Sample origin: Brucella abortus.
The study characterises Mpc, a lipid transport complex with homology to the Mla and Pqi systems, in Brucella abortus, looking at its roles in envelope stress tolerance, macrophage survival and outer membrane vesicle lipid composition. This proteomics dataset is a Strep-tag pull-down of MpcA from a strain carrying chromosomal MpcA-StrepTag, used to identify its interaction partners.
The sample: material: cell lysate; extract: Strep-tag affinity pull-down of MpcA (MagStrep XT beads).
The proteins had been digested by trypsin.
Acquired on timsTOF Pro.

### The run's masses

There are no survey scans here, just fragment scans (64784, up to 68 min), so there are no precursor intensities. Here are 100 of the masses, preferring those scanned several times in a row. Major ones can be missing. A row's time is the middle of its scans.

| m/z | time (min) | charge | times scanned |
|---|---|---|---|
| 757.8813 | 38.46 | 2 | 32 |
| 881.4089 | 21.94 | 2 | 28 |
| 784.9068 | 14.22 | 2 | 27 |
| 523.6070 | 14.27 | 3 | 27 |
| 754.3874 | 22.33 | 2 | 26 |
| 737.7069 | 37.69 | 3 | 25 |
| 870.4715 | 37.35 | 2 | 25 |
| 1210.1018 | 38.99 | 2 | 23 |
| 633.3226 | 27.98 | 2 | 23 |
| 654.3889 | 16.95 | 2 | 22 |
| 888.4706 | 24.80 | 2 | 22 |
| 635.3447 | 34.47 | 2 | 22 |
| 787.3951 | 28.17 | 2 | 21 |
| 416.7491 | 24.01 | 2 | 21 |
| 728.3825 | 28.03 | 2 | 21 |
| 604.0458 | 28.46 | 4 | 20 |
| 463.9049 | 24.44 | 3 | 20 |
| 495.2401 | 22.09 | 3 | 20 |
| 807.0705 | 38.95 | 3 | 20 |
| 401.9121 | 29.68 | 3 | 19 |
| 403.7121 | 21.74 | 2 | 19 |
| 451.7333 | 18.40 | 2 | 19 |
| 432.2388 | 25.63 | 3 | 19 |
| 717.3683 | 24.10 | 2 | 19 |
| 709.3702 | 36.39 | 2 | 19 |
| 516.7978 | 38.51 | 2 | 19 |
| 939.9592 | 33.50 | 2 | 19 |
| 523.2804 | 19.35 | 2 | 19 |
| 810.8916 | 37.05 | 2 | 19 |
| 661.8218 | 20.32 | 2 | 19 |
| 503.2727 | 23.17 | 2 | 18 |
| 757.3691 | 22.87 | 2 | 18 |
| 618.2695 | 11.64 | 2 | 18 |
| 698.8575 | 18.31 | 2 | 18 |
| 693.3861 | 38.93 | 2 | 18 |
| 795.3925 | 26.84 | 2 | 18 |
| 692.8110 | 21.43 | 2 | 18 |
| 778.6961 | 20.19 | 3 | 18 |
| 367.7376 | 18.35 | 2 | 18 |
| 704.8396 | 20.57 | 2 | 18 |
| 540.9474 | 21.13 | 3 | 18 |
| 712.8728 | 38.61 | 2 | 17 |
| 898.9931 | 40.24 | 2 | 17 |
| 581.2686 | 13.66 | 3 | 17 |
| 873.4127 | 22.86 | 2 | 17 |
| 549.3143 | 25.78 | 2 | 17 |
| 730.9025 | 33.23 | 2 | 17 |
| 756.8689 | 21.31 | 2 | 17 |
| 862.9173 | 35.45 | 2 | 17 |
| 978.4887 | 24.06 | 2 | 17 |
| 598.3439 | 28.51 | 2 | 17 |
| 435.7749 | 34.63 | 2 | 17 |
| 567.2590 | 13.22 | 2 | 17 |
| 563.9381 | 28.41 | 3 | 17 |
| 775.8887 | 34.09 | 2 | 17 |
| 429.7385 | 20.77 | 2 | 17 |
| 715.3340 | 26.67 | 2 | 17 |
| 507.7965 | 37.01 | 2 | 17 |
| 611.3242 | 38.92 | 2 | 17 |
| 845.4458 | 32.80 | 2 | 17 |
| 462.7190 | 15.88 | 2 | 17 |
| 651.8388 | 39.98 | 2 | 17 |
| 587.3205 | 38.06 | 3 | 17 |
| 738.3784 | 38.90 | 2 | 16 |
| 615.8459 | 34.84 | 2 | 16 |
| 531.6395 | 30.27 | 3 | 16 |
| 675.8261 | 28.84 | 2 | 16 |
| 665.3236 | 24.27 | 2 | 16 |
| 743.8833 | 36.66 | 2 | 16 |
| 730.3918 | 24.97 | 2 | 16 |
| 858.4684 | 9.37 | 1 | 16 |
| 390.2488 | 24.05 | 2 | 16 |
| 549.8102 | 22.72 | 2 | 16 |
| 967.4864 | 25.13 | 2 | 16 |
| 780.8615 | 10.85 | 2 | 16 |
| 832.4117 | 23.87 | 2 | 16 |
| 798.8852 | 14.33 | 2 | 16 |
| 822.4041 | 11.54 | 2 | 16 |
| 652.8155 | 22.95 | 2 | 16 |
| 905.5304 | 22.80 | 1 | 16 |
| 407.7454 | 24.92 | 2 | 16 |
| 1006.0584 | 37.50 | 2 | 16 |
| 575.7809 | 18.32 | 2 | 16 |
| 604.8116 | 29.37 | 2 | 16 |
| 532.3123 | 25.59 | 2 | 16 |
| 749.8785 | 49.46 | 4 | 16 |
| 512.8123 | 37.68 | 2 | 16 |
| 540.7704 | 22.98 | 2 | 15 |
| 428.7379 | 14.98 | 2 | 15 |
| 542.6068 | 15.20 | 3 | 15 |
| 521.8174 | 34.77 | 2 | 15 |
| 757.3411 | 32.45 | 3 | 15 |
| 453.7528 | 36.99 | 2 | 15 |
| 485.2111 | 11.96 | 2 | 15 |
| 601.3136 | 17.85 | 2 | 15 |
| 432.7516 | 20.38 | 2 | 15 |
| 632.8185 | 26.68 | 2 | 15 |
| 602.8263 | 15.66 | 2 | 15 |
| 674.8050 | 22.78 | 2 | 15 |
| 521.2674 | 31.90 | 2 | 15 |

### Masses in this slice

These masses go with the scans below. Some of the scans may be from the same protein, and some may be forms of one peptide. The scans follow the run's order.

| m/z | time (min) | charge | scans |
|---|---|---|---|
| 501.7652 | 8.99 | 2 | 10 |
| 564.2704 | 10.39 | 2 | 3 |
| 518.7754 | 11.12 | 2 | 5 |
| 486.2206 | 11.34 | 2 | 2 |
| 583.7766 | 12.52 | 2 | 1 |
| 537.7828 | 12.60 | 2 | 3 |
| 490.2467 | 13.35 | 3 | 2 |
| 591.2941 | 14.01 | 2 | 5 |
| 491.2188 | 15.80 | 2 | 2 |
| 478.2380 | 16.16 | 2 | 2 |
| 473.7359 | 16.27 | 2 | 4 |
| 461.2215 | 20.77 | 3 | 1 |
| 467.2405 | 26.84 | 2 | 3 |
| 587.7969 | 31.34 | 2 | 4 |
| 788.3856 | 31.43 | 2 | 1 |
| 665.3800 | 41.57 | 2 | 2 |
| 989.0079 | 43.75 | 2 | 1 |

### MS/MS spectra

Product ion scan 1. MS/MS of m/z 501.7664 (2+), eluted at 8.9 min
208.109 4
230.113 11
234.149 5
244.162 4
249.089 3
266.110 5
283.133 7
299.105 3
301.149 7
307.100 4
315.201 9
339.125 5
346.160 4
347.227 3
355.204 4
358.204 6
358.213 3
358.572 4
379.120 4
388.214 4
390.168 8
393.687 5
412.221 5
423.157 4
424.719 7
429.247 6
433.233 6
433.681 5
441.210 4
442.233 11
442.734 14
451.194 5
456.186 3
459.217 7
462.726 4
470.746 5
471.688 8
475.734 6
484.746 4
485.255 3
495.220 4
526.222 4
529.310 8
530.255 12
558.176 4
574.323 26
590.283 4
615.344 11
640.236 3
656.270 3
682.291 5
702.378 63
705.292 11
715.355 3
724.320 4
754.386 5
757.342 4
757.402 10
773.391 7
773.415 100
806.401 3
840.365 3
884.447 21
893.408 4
Best match: TQASSVNAPK
Certainty: 0.99
Source protein: Pyruvate dehydrogenase E1 component subunit alpha (pdhA, Q57D10)
Identified fragments: b(2)+ 230.113 | y(2)+ 244.162 | b(3)+ 301.149 | y(3)+ 315.201 | y(4)-NH3+ 412.221 | y(4)+ 429.247 | y(9)-H2O++ 442.233 | y(6)+ 615.344 | y(7)+ 702.378 | y(8)+ 773.415 | y(9)-NH3+ 884.447

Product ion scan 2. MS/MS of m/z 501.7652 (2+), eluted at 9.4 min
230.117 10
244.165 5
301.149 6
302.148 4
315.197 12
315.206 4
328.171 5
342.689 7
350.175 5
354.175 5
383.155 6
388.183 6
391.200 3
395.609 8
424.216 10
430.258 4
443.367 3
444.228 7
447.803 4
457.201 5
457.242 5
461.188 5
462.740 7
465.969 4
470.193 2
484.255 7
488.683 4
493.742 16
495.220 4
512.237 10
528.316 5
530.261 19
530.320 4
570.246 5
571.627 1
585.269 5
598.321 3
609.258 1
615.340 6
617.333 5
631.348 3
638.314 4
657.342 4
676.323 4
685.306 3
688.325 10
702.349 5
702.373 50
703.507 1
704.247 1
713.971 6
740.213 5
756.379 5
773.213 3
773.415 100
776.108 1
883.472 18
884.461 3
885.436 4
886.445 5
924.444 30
Same precursor as scan 1 and at about the same time. Shared peaks include scan 1's b(2)+, b(3)+, y(2)+, y(3)+, y(6)+, y(7)+ and y(8)+.
Best match: TQASSVNAPK
Certainty: 0.99
Source protein: Pyruvate dehydrogenase E1 component subunit alpha (pdhA, Q57D10)
Identified fragments: b(2)+ 230.117 | y(2)+ 244.165 | b(3)+ 301.149 | y(3)+ 315.206 | y(7)-H2O++ 342.689 | b(4)+ 388.183 | b(5)-H2O+ 457.201 | y(5)+ 528.316 | y(6)-NH3+ 598.321 | y(6)+ 615.340 | b(7)+ 688.325 | y(7)+ 702.373 | y(8)-NH3+ 756.379 | y(8)+ 773.415 | y(9)-H2O+ 883.472 | y(9)-NH3+ 884.461

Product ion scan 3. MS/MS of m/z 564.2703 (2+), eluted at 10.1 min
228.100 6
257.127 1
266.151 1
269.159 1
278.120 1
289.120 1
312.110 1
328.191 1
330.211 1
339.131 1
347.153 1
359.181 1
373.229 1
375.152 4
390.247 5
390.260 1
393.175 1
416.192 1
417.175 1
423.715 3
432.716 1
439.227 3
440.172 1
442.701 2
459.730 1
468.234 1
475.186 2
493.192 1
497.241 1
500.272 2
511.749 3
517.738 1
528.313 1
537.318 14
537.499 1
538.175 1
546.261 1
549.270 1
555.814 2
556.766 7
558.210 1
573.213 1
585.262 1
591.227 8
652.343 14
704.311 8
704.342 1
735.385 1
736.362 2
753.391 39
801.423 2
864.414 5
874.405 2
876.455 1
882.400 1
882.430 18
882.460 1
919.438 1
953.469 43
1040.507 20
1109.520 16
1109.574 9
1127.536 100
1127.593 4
Best match: SSAETDFSKR
Certainty: 0.99
Source protein: Pyruvate dehydrogenase E1 component subunit alpha (pdhA, Q57D10)
Identified fragments: b(3)-H2O+ 228.100 | b(4)+ 375.152 | y(3)+ 390.247 | y(7)-H2O++ 432.716 | y(8)-H2O++ 468.234 | internal ETDF 493.192 | y(9)-H2O++ 511.749 | y(4)+ 537.318 | b(6)-H2O+ 573.213 | b(6)+ 591.227 | y(5)+ 652.343 | y(6)-H2O+ 735.385 | y(6)-NH3+ 736.362 | y(6)+ 753.391 | y(7)+ 882.430 | y(8)+ 953.469 | y(9)+ 1040.507 | precursor+ 1127.536

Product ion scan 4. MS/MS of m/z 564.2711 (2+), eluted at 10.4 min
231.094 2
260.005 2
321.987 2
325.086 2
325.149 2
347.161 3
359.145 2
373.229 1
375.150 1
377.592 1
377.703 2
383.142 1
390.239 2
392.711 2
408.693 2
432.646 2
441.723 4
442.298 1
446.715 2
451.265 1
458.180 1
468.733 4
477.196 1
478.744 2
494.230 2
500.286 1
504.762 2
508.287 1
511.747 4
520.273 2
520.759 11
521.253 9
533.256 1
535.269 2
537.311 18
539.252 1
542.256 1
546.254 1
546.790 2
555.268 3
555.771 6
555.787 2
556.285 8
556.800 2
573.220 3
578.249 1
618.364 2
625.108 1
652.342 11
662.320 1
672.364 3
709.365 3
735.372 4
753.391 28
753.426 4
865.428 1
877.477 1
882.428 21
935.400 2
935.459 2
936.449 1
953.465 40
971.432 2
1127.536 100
The same precursor as scan 3 and at about the same time. The peaks in common include that scan's b(4)+, y(3)+, y(4)+, y(5)+, y(6)+, y(7)+ and y(8)+.
Best match: SSAETDFSKR
Certainty: 0.99
Source protein: Pyruvate dehydrogenase E1 component subunit alpha (pdhA, Q57D10)
Identified fragments: b(4)+ 375.150 | y(3)+ 390.239 | y(7)++ 441.723 | b(5)-H2O+ 458.180 | y(8)-NH3++ 468.733 | y(9)-H2O++ 511.747 | y(9)++ 520.759 | y(4)+ 537.311 | precursor-H2O++ 555.268 | b(6)-H2O+ 573.220 | y(5)+ 652.342 | y(6)-H2O+ 735.372 | y(6)+ 753.391 | y(7)+ 882.428 | b(9)-H2O+ 935.400 | y(8)-H2O+ 935.459 | y(8)-NH3+ 936.449 | y(8)+ 953.465 | precursor+ 1127.536

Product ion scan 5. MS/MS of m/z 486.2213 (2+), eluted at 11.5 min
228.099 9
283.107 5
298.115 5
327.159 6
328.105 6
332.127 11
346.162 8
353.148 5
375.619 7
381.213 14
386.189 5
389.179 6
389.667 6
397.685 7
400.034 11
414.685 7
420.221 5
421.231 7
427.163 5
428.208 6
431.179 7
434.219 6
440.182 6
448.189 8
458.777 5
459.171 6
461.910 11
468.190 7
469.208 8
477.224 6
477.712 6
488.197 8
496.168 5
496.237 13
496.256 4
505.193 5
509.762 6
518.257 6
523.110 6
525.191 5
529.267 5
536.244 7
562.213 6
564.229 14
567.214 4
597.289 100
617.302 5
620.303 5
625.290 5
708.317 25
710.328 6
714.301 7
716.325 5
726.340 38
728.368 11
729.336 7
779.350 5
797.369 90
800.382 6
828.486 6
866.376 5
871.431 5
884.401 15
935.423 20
Compared with scan 3, this peptide measures about 156.10 Da lighter. Moved by the same mass: scan 3's y(4)+ to 381.213 (y(3)+ here), y(5)+ to 496.237 (y(4)+ here), y(6)+ to 597.289 (y(5)+ here), y(8)+ to 797.369 (y(7)+ here), y(9)+ to 884.401 (y(8)+ here).
Best match: SSAETDFSK
Certainty: 0.99
Source protein: Pyruvate dehydrogenase E1 component subunit alpha (pdhA, Q57D10)
Identified fragments: b(3)-H2O+ 228.099 | y(3)+ 381.213 | precursor-NH3++ 477.712 | y(4)+ 496.237 | y(5)+ 597.289 | y(6)-H2O+ 708.317 | y(7)+ 797.369 | y(8)+ 884.401

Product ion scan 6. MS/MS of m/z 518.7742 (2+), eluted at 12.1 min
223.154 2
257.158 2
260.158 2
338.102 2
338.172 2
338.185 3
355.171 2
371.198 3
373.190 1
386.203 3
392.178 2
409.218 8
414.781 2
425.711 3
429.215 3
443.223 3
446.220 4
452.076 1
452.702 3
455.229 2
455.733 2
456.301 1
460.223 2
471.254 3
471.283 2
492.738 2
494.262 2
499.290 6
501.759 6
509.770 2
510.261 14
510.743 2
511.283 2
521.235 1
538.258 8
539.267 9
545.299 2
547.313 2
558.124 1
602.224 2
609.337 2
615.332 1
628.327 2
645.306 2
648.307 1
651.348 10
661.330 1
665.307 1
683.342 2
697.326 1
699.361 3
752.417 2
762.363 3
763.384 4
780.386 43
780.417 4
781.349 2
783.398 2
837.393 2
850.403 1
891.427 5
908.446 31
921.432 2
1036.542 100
Best match: KQELEAYR
Certainty: 0.99
Source protein: Pyruvate dehydrogenase E1 component subunit alpha (pdhA, Q57D10)
Identified fragments: b(2)+ 257.158 | y(2)+ 338.185 | b(3)+ 386.203 | y(3)+ 409.218 | y(7)-NH3++ 446.220 | b(4)+ 499.290 | precursor-H2O++ 509.770 | precursor-NH3++ 510.261 | y(4)-NH3+ 521.235 | y(4)+ 538.258 | b(5)+ 628.327 | y(5)+ 651.348 | b(6)+ 699.361 | y(6)+ 780.386 | y(7)-NH3+ 891.427 | y(7)+ 908.446 | precursor+ 1036.542

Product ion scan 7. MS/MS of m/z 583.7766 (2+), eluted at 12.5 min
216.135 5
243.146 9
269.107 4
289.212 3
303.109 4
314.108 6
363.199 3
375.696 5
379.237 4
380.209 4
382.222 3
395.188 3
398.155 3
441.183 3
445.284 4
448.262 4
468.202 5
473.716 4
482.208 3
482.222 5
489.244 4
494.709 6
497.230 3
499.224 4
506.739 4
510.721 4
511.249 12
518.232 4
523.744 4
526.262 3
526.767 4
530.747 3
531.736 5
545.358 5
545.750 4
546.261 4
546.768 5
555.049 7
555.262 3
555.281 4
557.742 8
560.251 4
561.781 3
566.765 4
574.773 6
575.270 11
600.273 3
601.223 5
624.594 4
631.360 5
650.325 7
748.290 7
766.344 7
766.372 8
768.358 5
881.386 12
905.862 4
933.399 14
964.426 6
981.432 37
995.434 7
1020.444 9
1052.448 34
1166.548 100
Best match: GKGGSMHMFSK
Certainty: 0.99
Source protein: Pyruvate dehydrogenase E1 component subunit alpha (pdhA, Q57D10)
Identified fragments: y(2)-H2O+ 216.135 | b(3)+ 243.146 | y(3)-H2O+ 363.199 | y(9)-H2O++ 482.208 | b(10)++ 510.721 | b(6)+ 518.232 | y(10)-H2O++ 546.261 | y(10)++ 555.262 | precursor-H2O++ 574.773 | precursor-NH3++ 575.270 | b(9)+ 933.399 | y(9)+ 981.432 | b(10)+ 1020.444 | precursor+ 1166.548

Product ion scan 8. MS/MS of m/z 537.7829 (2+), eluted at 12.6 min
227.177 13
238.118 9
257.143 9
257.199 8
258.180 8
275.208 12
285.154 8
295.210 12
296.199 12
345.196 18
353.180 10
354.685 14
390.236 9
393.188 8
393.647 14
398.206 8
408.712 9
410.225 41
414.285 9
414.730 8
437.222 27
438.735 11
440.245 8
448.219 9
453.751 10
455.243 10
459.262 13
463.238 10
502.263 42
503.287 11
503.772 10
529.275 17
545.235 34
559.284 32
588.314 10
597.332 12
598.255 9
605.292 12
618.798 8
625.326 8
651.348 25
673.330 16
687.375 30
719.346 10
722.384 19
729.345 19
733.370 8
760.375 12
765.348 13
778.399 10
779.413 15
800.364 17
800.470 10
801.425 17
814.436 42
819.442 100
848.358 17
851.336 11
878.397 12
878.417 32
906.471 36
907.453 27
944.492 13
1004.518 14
Best match: APSPANFDKK
Certainty: 0.99
Source protein: Pyruvate dehydrogenase E1 component subunit alpha (pdhA, Q57D10)
Identified fragments: b(3)-H2O+ 238.118 | y(2)-H2O+ 257.199 | y(2)-NH3+ 258.180 | y(2)+ 275.208 | b(4)+ 353.180 | y(3)+ 390.236 | y(7)++ 410.225 | y(9)++ 502.263 | precursor-NH3++ 529.275 | internal PANFD 545.235 | y(5)+ 651.348 | internal PANFDK 673.330 | y(6)+ 722.384 | b(8)+ 800.364 | y(7)-H2O+ 801.425 | y(7)+ 819.442 | y(8)+ 906.471

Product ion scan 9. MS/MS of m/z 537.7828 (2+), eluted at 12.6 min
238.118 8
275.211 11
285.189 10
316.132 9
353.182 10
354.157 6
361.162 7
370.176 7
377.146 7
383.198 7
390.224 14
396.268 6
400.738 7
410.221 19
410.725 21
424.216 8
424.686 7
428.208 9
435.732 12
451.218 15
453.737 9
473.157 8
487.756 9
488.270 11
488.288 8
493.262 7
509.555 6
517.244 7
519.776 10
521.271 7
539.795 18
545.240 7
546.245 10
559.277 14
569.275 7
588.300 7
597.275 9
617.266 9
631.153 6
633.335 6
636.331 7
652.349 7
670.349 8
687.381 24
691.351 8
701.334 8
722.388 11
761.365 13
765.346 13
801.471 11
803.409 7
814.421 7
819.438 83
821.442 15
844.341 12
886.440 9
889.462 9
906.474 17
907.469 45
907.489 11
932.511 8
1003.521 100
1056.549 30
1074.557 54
The same precursor as scan 8 and at about the same time. Shared peaks include scan 8's b(4)+, y(2)+, y(6)+, y(7)+, y(7)++ and y(8)+.
Best match: APSPANFDKK
Certainty: 0.99
Source protein: Pyruvate dehydrogenase E1 component subunit alpha (pdhA, Q57D10)
Identified fragments: b(3)-H2O+ 238.118 | y(2)+ 275.211 | b(4)+ 353.182 | internal NFD 377.146 | y(7)++ 410.221 | b(5)+ 424.216 | y(8)++ 453.737 | y(9)-H2O++ 493.262 | internal PANFD 545.240 | y(5)-H2O+ 633.335 | y(6)+ 722.388 | y(7)+ 819.438 | y(8)+ 906.474 | y(9)+ 1003.521 | precursor+ 1074.557

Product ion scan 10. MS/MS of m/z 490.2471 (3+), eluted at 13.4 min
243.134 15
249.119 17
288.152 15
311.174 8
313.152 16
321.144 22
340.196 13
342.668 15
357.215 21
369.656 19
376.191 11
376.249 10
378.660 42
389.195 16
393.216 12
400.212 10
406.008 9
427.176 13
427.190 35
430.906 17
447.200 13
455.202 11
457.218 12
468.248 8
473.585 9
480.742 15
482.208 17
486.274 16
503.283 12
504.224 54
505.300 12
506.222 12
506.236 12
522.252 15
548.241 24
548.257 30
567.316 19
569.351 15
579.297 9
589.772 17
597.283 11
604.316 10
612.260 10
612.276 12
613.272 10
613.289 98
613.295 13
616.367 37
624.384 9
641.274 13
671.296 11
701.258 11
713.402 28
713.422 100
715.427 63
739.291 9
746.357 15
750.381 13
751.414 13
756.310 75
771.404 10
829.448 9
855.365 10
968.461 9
Best match: MRSEHDPIEQVK
Certainty: 0.99
Source protein: Pyruvate dehydrogenase E1 component subunit alpha (pdhA, Q57D10)
Identified fragments: b(2)+ 288.152 | b(5)++ 321.144 | y(6)++ 357.215 | b(6)-H2O++ 369.656 | b(6)++ 378.660 | b(7)++ 427.190 | internal PIEQ 468.248 | y(4)+ 503.283 | b(4)+ 504.224 | b(9)++ 548.241 | internal PIEQV 567.316 | b(10)++ 612.276 | a(5)+ 613.289 | y(5)+ 616.367 | b(5)+ 641.274 | y(6)+ 713.422 | b(6)-NH3+ 739.291 | b(6)+ 756.310

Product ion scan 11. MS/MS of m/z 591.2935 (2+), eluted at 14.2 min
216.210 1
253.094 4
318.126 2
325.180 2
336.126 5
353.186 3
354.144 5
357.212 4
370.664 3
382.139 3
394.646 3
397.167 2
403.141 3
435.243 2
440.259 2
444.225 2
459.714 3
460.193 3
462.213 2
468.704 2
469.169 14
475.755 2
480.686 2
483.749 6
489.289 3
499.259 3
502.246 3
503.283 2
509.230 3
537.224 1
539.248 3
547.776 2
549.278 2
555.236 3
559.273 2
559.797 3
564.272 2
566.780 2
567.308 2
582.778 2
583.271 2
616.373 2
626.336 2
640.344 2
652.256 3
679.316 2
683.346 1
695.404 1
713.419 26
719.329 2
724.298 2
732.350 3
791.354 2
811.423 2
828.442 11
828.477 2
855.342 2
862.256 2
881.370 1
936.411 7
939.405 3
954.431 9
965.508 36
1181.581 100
Relative to scan 10, the neutral mass is about 287.15 Da lighter. Shared peaks include scan 10's y(4)+, y(5)+, y(6)+ and y(6)++. Shifted by that mass, divided by the ion's charge: scan 10's b(6)+ to 469.169 (b(4)+ here), b(10)++ to 468.704 (b(8)++ here).
Best match: SEHDPIEQVK
Certainty: 0.99
Source protein: Pyruvate dehydrogenase E1 component subunit alpha (pdhA, Q57D10)
Identified fragments: b(3)-H2O+ 336.126 | b(3)+ 354.144 | y(6)++ 357.212 | internal EHD 382.139 | b(8)-NH3++ 460.193 | b(8)++ 468.704 | b(4)+ 469.169 | y(4)+ 503.283 | b(9)-H2O++ 509.230 | y(9)++ 547.776 | precursor-NH3++ 582.778 | y(5)+ 616.373 | b(6)+ 679.316 | y(6)-H2O+ 695.404 | y(6)+ 713.419 | y(7)-NH3+ 811.423 | y(7)+ 828.442 | b(8)+ 936.411 | y(8)+ 965.508 | precursor+ 1181.581

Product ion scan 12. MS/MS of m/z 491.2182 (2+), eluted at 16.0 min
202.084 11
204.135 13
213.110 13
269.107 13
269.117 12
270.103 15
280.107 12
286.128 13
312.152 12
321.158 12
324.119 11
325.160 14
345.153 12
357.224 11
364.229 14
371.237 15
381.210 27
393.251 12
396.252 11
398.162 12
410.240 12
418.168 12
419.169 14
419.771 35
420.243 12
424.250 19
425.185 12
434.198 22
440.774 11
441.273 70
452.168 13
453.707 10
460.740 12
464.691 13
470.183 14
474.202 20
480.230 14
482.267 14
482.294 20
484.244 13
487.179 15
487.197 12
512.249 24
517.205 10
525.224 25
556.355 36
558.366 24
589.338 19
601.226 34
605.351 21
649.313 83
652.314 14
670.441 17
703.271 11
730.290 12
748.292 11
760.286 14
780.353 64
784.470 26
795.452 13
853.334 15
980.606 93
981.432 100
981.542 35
Best match: GGSMHMFSK
Certainty: 0.99
Source protein: Pyruvate dehydrogenase E1 component subunit alpha (pdhA, Q57D10)
Identified fragments: b(3)+ 202.084 | y(5)++ 325.160 | y(3)+ 381.210 | b(8)++ 418.168 | y(7)-H2O++ 425.185 | y(7)++ 434.198 | b(5)-H2O+ 452.168 | y(8)-H2O++ 453.707 | b(5)+ 470.183 | internal SMHM 487.179 | y(4)+ 512.249 | b(6)+ 601.226 | y(5)+ 649.313 | b(7)-H2O+ 730.290 | b(7)+ 748.292 | y(6)+ 780.353 | precursor+ 981.432

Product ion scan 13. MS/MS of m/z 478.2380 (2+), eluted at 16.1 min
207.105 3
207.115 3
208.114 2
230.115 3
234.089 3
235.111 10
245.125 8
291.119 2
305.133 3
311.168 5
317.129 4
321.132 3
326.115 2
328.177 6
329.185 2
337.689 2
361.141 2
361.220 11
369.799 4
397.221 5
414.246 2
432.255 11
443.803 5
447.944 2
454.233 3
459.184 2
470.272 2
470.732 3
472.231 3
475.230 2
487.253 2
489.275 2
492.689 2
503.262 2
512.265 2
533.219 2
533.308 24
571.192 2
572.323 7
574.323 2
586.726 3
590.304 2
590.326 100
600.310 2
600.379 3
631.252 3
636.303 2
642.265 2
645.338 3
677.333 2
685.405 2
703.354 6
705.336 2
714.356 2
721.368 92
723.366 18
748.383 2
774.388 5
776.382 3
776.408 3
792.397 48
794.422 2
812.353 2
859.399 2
Best match: YAMGTAVSR
Certainty: 0.99
Source protein: Pyruvate dehydrogenase E1 component subunit alpha (pdhA, Q57D10)
Identified fragments: a(2)+ 207.115 | internal GTA 230.115 | b(2)+ 235.111 | y(2)-NH3+ 245.125 | internal GTAV 329.185 | y(3)+ 361.220 | y(4)-H2O+ 414.246 | y(4)+ 432.255 | y(5)+ 533.308 | y(6)-H2O+ 572.323 | y(6)+ 590.326 | y(7)-H2O+ 703.354 | y(7)+ 721.368 | y(8)-H2O+ 774.388 | y(8)+ 792.397

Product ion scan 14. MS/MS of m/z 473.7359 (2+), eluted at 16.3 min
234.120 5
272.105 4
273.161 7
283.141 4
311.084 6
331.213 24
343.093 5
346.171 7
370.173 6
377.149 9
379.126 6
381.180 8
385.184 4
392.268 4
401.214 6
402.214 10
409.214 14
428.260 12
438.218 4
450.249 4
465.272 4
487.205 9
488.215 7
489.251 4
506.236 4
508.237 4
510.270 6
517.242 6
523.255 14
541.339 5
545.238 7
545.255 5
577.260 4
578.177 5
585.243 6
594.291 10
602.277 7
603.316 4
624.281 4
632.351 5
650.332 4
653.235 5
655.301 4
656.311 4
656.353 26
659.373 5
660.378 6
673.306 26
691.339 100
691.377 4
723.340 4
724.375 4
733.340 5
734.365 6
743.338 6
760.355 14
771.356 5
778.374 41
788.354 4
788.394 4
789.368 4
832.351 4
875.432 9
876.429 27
Against scan 9, the neutral mass is about 128.09 Da lighter. Moved by the same mass, divided by the ion's charge: that scan's y(6)+ to 594.291 (y(5)+ here), y(7)+ to 691.339 (y(6)+ here), y(7)++ to 346.171 (y(6)++ here), y(8)+ to 778.374 (y(7)+ here), y(9)+ to 875.432 (y(8)+ here).
Best match: APSPANFDK
Certainty: 0.99
Source protein: Pyruvate dehydrogenase E1 component subunit alpha (pdhA, Q57D10)
Identified fragments: internal PAN 283.141 | y(6)++ 346.171 | internal SPAN 370.173 | internal NFD 377.149 | y(7)-NH3++ 381.180 | y(3)+ 409.214 | y(8)++ 438.218 | y(4)+ 523.255 | internal PANFD 545.238 | y(5)-NH3+ 577.260 | y(5)+ 594.291 | y(6)+ 691.339 | y(7)-H2O+ 760.355 | y(7)+ 778.374 | y(8)+ 875.432

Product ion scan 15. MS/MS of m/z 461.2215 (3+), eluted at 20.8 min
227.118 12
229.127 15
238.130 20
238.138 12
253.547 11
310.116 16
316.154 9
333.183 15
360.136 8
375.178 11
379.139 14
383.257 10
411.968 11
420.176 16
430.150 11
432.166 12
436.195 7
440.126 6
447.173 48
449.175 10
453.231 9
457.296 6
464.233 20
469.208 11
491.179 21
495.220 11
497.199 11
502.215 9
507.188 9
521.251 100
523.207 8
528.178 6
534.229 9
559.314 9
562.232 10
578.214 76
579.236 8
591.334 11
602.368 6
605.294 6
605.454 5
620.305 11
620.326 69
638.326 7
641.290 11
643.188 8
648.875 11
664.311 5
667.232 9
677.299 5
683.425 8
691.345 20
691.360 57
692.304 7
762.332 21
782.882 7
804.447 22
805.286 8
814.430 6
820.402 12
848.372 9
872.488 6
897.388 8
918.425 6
Best match: DHGHMLAVGMSAR
Certainty: 0.99
Source protein: Pyruvate dehydrogenase E1 component subunit alpha (pdhA, Q57D10)
Identified fragments: y(2)-NH3+ 229.127 | b(3)+ 310.116 | y(3)+ 333.183 | b(4)+ 447.173 | internal HMLA 453.231 | y(4)+ 464.233 | y(5)+ 521.251 | b(5)+ 578.214 | y(6)+ 620.326 | y(7)+ 691.360 | b(7)+ 762.332 | y(8)+ 804.447 | b(9)+ 918.425

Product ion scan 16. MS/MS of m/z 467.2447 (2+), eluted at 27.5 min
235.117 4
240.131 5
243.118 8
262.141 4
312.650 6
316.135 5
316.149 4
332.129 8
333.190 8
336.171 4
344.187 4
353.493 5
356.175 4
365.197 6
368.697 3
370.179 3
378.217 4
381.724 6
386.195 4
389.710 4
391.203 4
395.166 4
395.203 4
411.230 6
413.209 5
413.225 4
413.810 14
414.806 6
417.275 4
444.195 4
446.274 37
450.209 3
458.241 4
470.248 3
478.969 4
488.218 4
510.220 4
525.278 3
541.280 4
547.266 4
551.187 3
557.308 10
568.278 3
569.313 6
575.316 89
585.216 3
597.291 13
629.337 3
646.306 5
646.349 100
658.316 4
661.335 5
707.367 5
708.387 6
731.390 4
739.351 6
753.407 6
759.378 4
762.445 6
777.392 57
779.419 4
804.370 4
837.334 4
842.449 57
Best match: GVMAELTGR
Certainty: 0.99
Source protein: Pyruvate dehydrogenase E1 component subunit alpha (pdhA, Q57D10)
Identified fragments: internal MAE 332.129 | y(3)+ 333.190 | y(4)+ 446.274 | precursor-H2O++ 458.241 | b(5)+ 488.218 | y(5)-H2O+ 557.308 | y(5)+ 575.316 | y(6)-NH3+ 629.337 | y(6)+ 646.349 | b(8)+ 759.378 | y(7)+ 777.392

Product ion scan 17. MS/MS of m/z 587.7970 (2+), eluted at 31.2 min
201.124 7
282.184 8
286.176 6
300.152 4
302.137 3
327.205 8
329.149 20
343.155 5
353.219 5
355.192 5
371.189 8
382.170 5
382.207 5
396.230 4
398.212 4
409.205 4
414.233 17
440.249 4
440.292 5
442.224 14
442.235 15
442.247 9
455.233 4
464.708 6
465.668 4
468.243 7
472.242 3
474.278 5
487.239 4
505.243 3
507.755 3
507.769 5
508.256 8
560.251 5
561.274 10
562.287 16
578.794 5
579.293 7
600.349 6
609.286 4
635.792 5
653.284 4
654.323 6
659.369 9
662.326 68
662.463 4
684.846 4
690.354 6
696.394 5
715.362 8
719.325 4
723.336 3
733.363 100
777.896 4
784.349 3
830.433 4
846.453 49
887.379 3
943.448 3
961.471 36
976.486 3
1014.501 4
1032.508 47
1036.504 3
Best match: AAADLATEWAR
Certainty: 0.99
Source protein: Pyruvate dehydrogenase E1 component subunit alpha (pdhA, Q57D10)
Identified fragments: internal LAT 286.176 | internal ATE 302.137 | b(4)+ 329.149 | a(5)+ 414.233 | b(5)+ 442.235 | y(8)-H2O++ 472.242 | y(9)-H2O++ 507.755 | y(4)+ 561.274 | precursor-H2O++ 578.794 | precursor-NH3++ 579.293 | y(5)+ 662.326 | y(6)-H2O+ 715.362 | y(6)+ 733.363 | y(7)+ 846.453 | y(8)-H2O+ 943.448 | y(8)+ 961.471 | y(9)-H2O+ 1014.501 | y(9)+ 1032.508

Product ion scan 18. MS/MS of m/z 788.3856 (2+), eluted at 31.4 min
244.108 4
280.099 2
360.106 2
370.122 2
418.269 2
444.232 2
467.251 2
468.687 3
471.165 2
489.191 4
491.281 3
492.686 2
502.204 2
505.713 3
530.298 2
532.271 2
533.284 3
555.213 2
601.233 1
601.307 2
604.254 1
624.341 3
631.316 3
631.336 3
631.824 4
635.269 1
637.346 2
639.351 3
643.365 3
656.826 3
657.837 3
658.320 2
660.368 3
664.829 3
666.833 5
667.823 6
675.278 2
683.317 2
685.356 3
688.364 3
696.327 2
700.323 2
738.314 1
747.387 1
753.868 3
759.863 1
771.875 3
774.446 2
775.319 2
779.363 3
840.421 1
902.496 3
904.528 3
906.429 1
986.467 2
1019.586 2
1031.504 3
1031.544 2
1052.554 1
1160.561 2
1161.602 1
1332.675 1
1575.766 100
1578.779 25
Best match: GWATEEELKEIDR
Certainty: 0.90
Source protein: Pyruvate dehydrogenase E1 component subunit alpha (pdhA, Q57D10)
Identified fragments: b(2)+ 244.108 | y(4)+ 532.271 | y(10)++ 631.316 | y(11)-H2O++ 657.837 | y(11)-NH3++ 658.320 | y(5)+ 660.368 | y(11)++ 666.833 | y(12)++ 759.863 | y(7)+ 902.496 | y(8)+ 1031.544 | y(9)+ 1160.561 | y(11)+ 1332.675 | precursor+ 1575.766

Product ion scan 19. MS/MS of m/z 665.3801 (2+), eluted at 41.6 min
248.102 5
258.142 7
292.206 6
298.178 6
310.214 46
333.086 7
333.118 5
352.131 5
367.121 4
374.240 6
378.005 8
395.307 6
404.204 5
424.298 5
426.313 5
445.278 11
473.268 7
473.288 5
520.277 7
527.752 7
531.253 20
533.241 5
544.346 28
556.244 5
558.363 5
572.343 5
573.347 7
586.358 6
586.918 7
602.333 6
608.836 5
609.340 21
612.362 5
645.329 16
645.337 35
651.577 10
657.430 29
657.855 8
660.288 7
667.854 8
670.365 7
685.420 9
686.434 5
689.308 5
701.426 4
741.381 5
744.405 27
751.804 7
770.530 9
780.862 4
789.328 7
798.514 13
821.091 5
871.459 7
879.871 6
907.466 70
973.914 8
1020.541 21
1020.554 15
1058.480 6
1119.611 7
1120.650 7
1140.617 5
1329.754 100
Best match: LPVIYVIENNR
Certainty: 0.99
Source protein: Pyruvate dehydrogenase E1 component subunit alpha (pdhA, Q57D10)
Identified fragments: b(3)-H2O+ 292.206 | b(3)+ 310.214 | a(5)+ 558.363 | internal PVIYV 572.343 | b(5)+ 586.358 | y(10)++ 608.836 | y(5)+ 645.329 | a(6)+ 657.430 | b(6)+ 685.420 | y(6)+ 744.405 | b(7)+ 798.514 | y(7)+ 907.466 | y(8)+ 1020.541 | y(9)+ 1119.611 | precursor+ 1329.754

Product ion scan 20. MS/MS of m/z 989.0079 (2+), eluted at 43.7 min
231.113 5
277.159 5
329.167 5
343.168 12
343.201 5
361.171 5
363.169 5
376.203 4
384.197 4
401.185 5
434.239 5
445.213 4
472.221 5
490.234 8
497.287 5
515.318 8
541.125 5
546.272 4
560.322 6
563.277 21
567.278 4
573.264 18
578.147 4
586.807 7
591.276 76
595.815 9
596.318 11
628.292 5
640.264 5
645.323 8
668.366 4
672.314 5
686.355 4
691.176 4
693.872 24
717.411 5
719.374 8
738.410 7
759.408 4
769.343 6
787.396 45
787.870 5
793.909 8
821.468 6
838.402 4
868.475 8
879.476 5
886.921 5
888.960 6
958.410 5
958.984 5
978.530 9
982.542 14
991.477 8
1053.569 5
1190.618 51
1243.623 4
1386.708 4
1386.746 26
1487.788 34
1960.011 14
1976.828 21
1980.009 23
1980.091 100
Best match: no peptide assigned

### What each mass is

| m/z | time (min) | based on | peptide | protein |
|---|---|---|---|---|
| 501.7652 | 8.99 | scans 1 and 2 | TQASSVNAPK | pdhA |
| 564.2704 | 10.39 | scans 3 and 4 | SSAETDFSKR | pdhA |
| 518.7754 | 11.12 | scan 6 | KQELEAYR | pdhA |
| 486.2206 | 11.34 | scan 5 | SSAETDFSK | pdhA |
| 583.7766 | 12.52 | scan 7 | GKGGSMHMFSK | pdhA |
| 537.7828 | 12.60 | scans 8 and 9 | APSPANFDKK | pdhA |
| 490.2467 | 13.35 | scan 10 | MRSEHDPIEQVK | pdhA |
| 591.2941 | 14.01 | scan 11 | SEHDPIEQVK | pdhA |
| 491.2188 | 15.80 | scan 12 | GGSMHMFSK | pdhA |
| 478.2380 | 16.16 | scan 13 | YAMGTAVSR | pdhA |
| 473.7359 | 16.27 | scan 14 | APSPANFDK | pdhA |
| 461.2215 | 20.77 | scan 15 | DHGHMLAVGMSAR | pdhA |
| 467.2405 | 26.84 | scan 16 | GVMAELTGR | pdhA |
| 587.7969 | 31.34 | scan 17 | AAADLATEWAR | pdhA |
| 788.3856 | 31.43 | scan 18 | GWATEEELKEIDR | pdhA |
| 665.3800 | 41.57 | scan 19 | LPVIYVIENNR | pdhA |
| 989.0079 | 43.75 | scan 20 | unknown | - |

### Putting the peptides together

- Scans 1, 2, 3, 4, 5, 6, 7, 8, 9, 10, 11, 12, 13, 14, 15, 16, 17, 18 and 19: 16 peptides of Pyruvate dehydrogenase E1 component subunit alpha (pdhA, Q57D10). These scans cover residues 13-39, 93-114, 121-131, 191-220, 241-251, 286-297 and 304-316 of its 346 residues.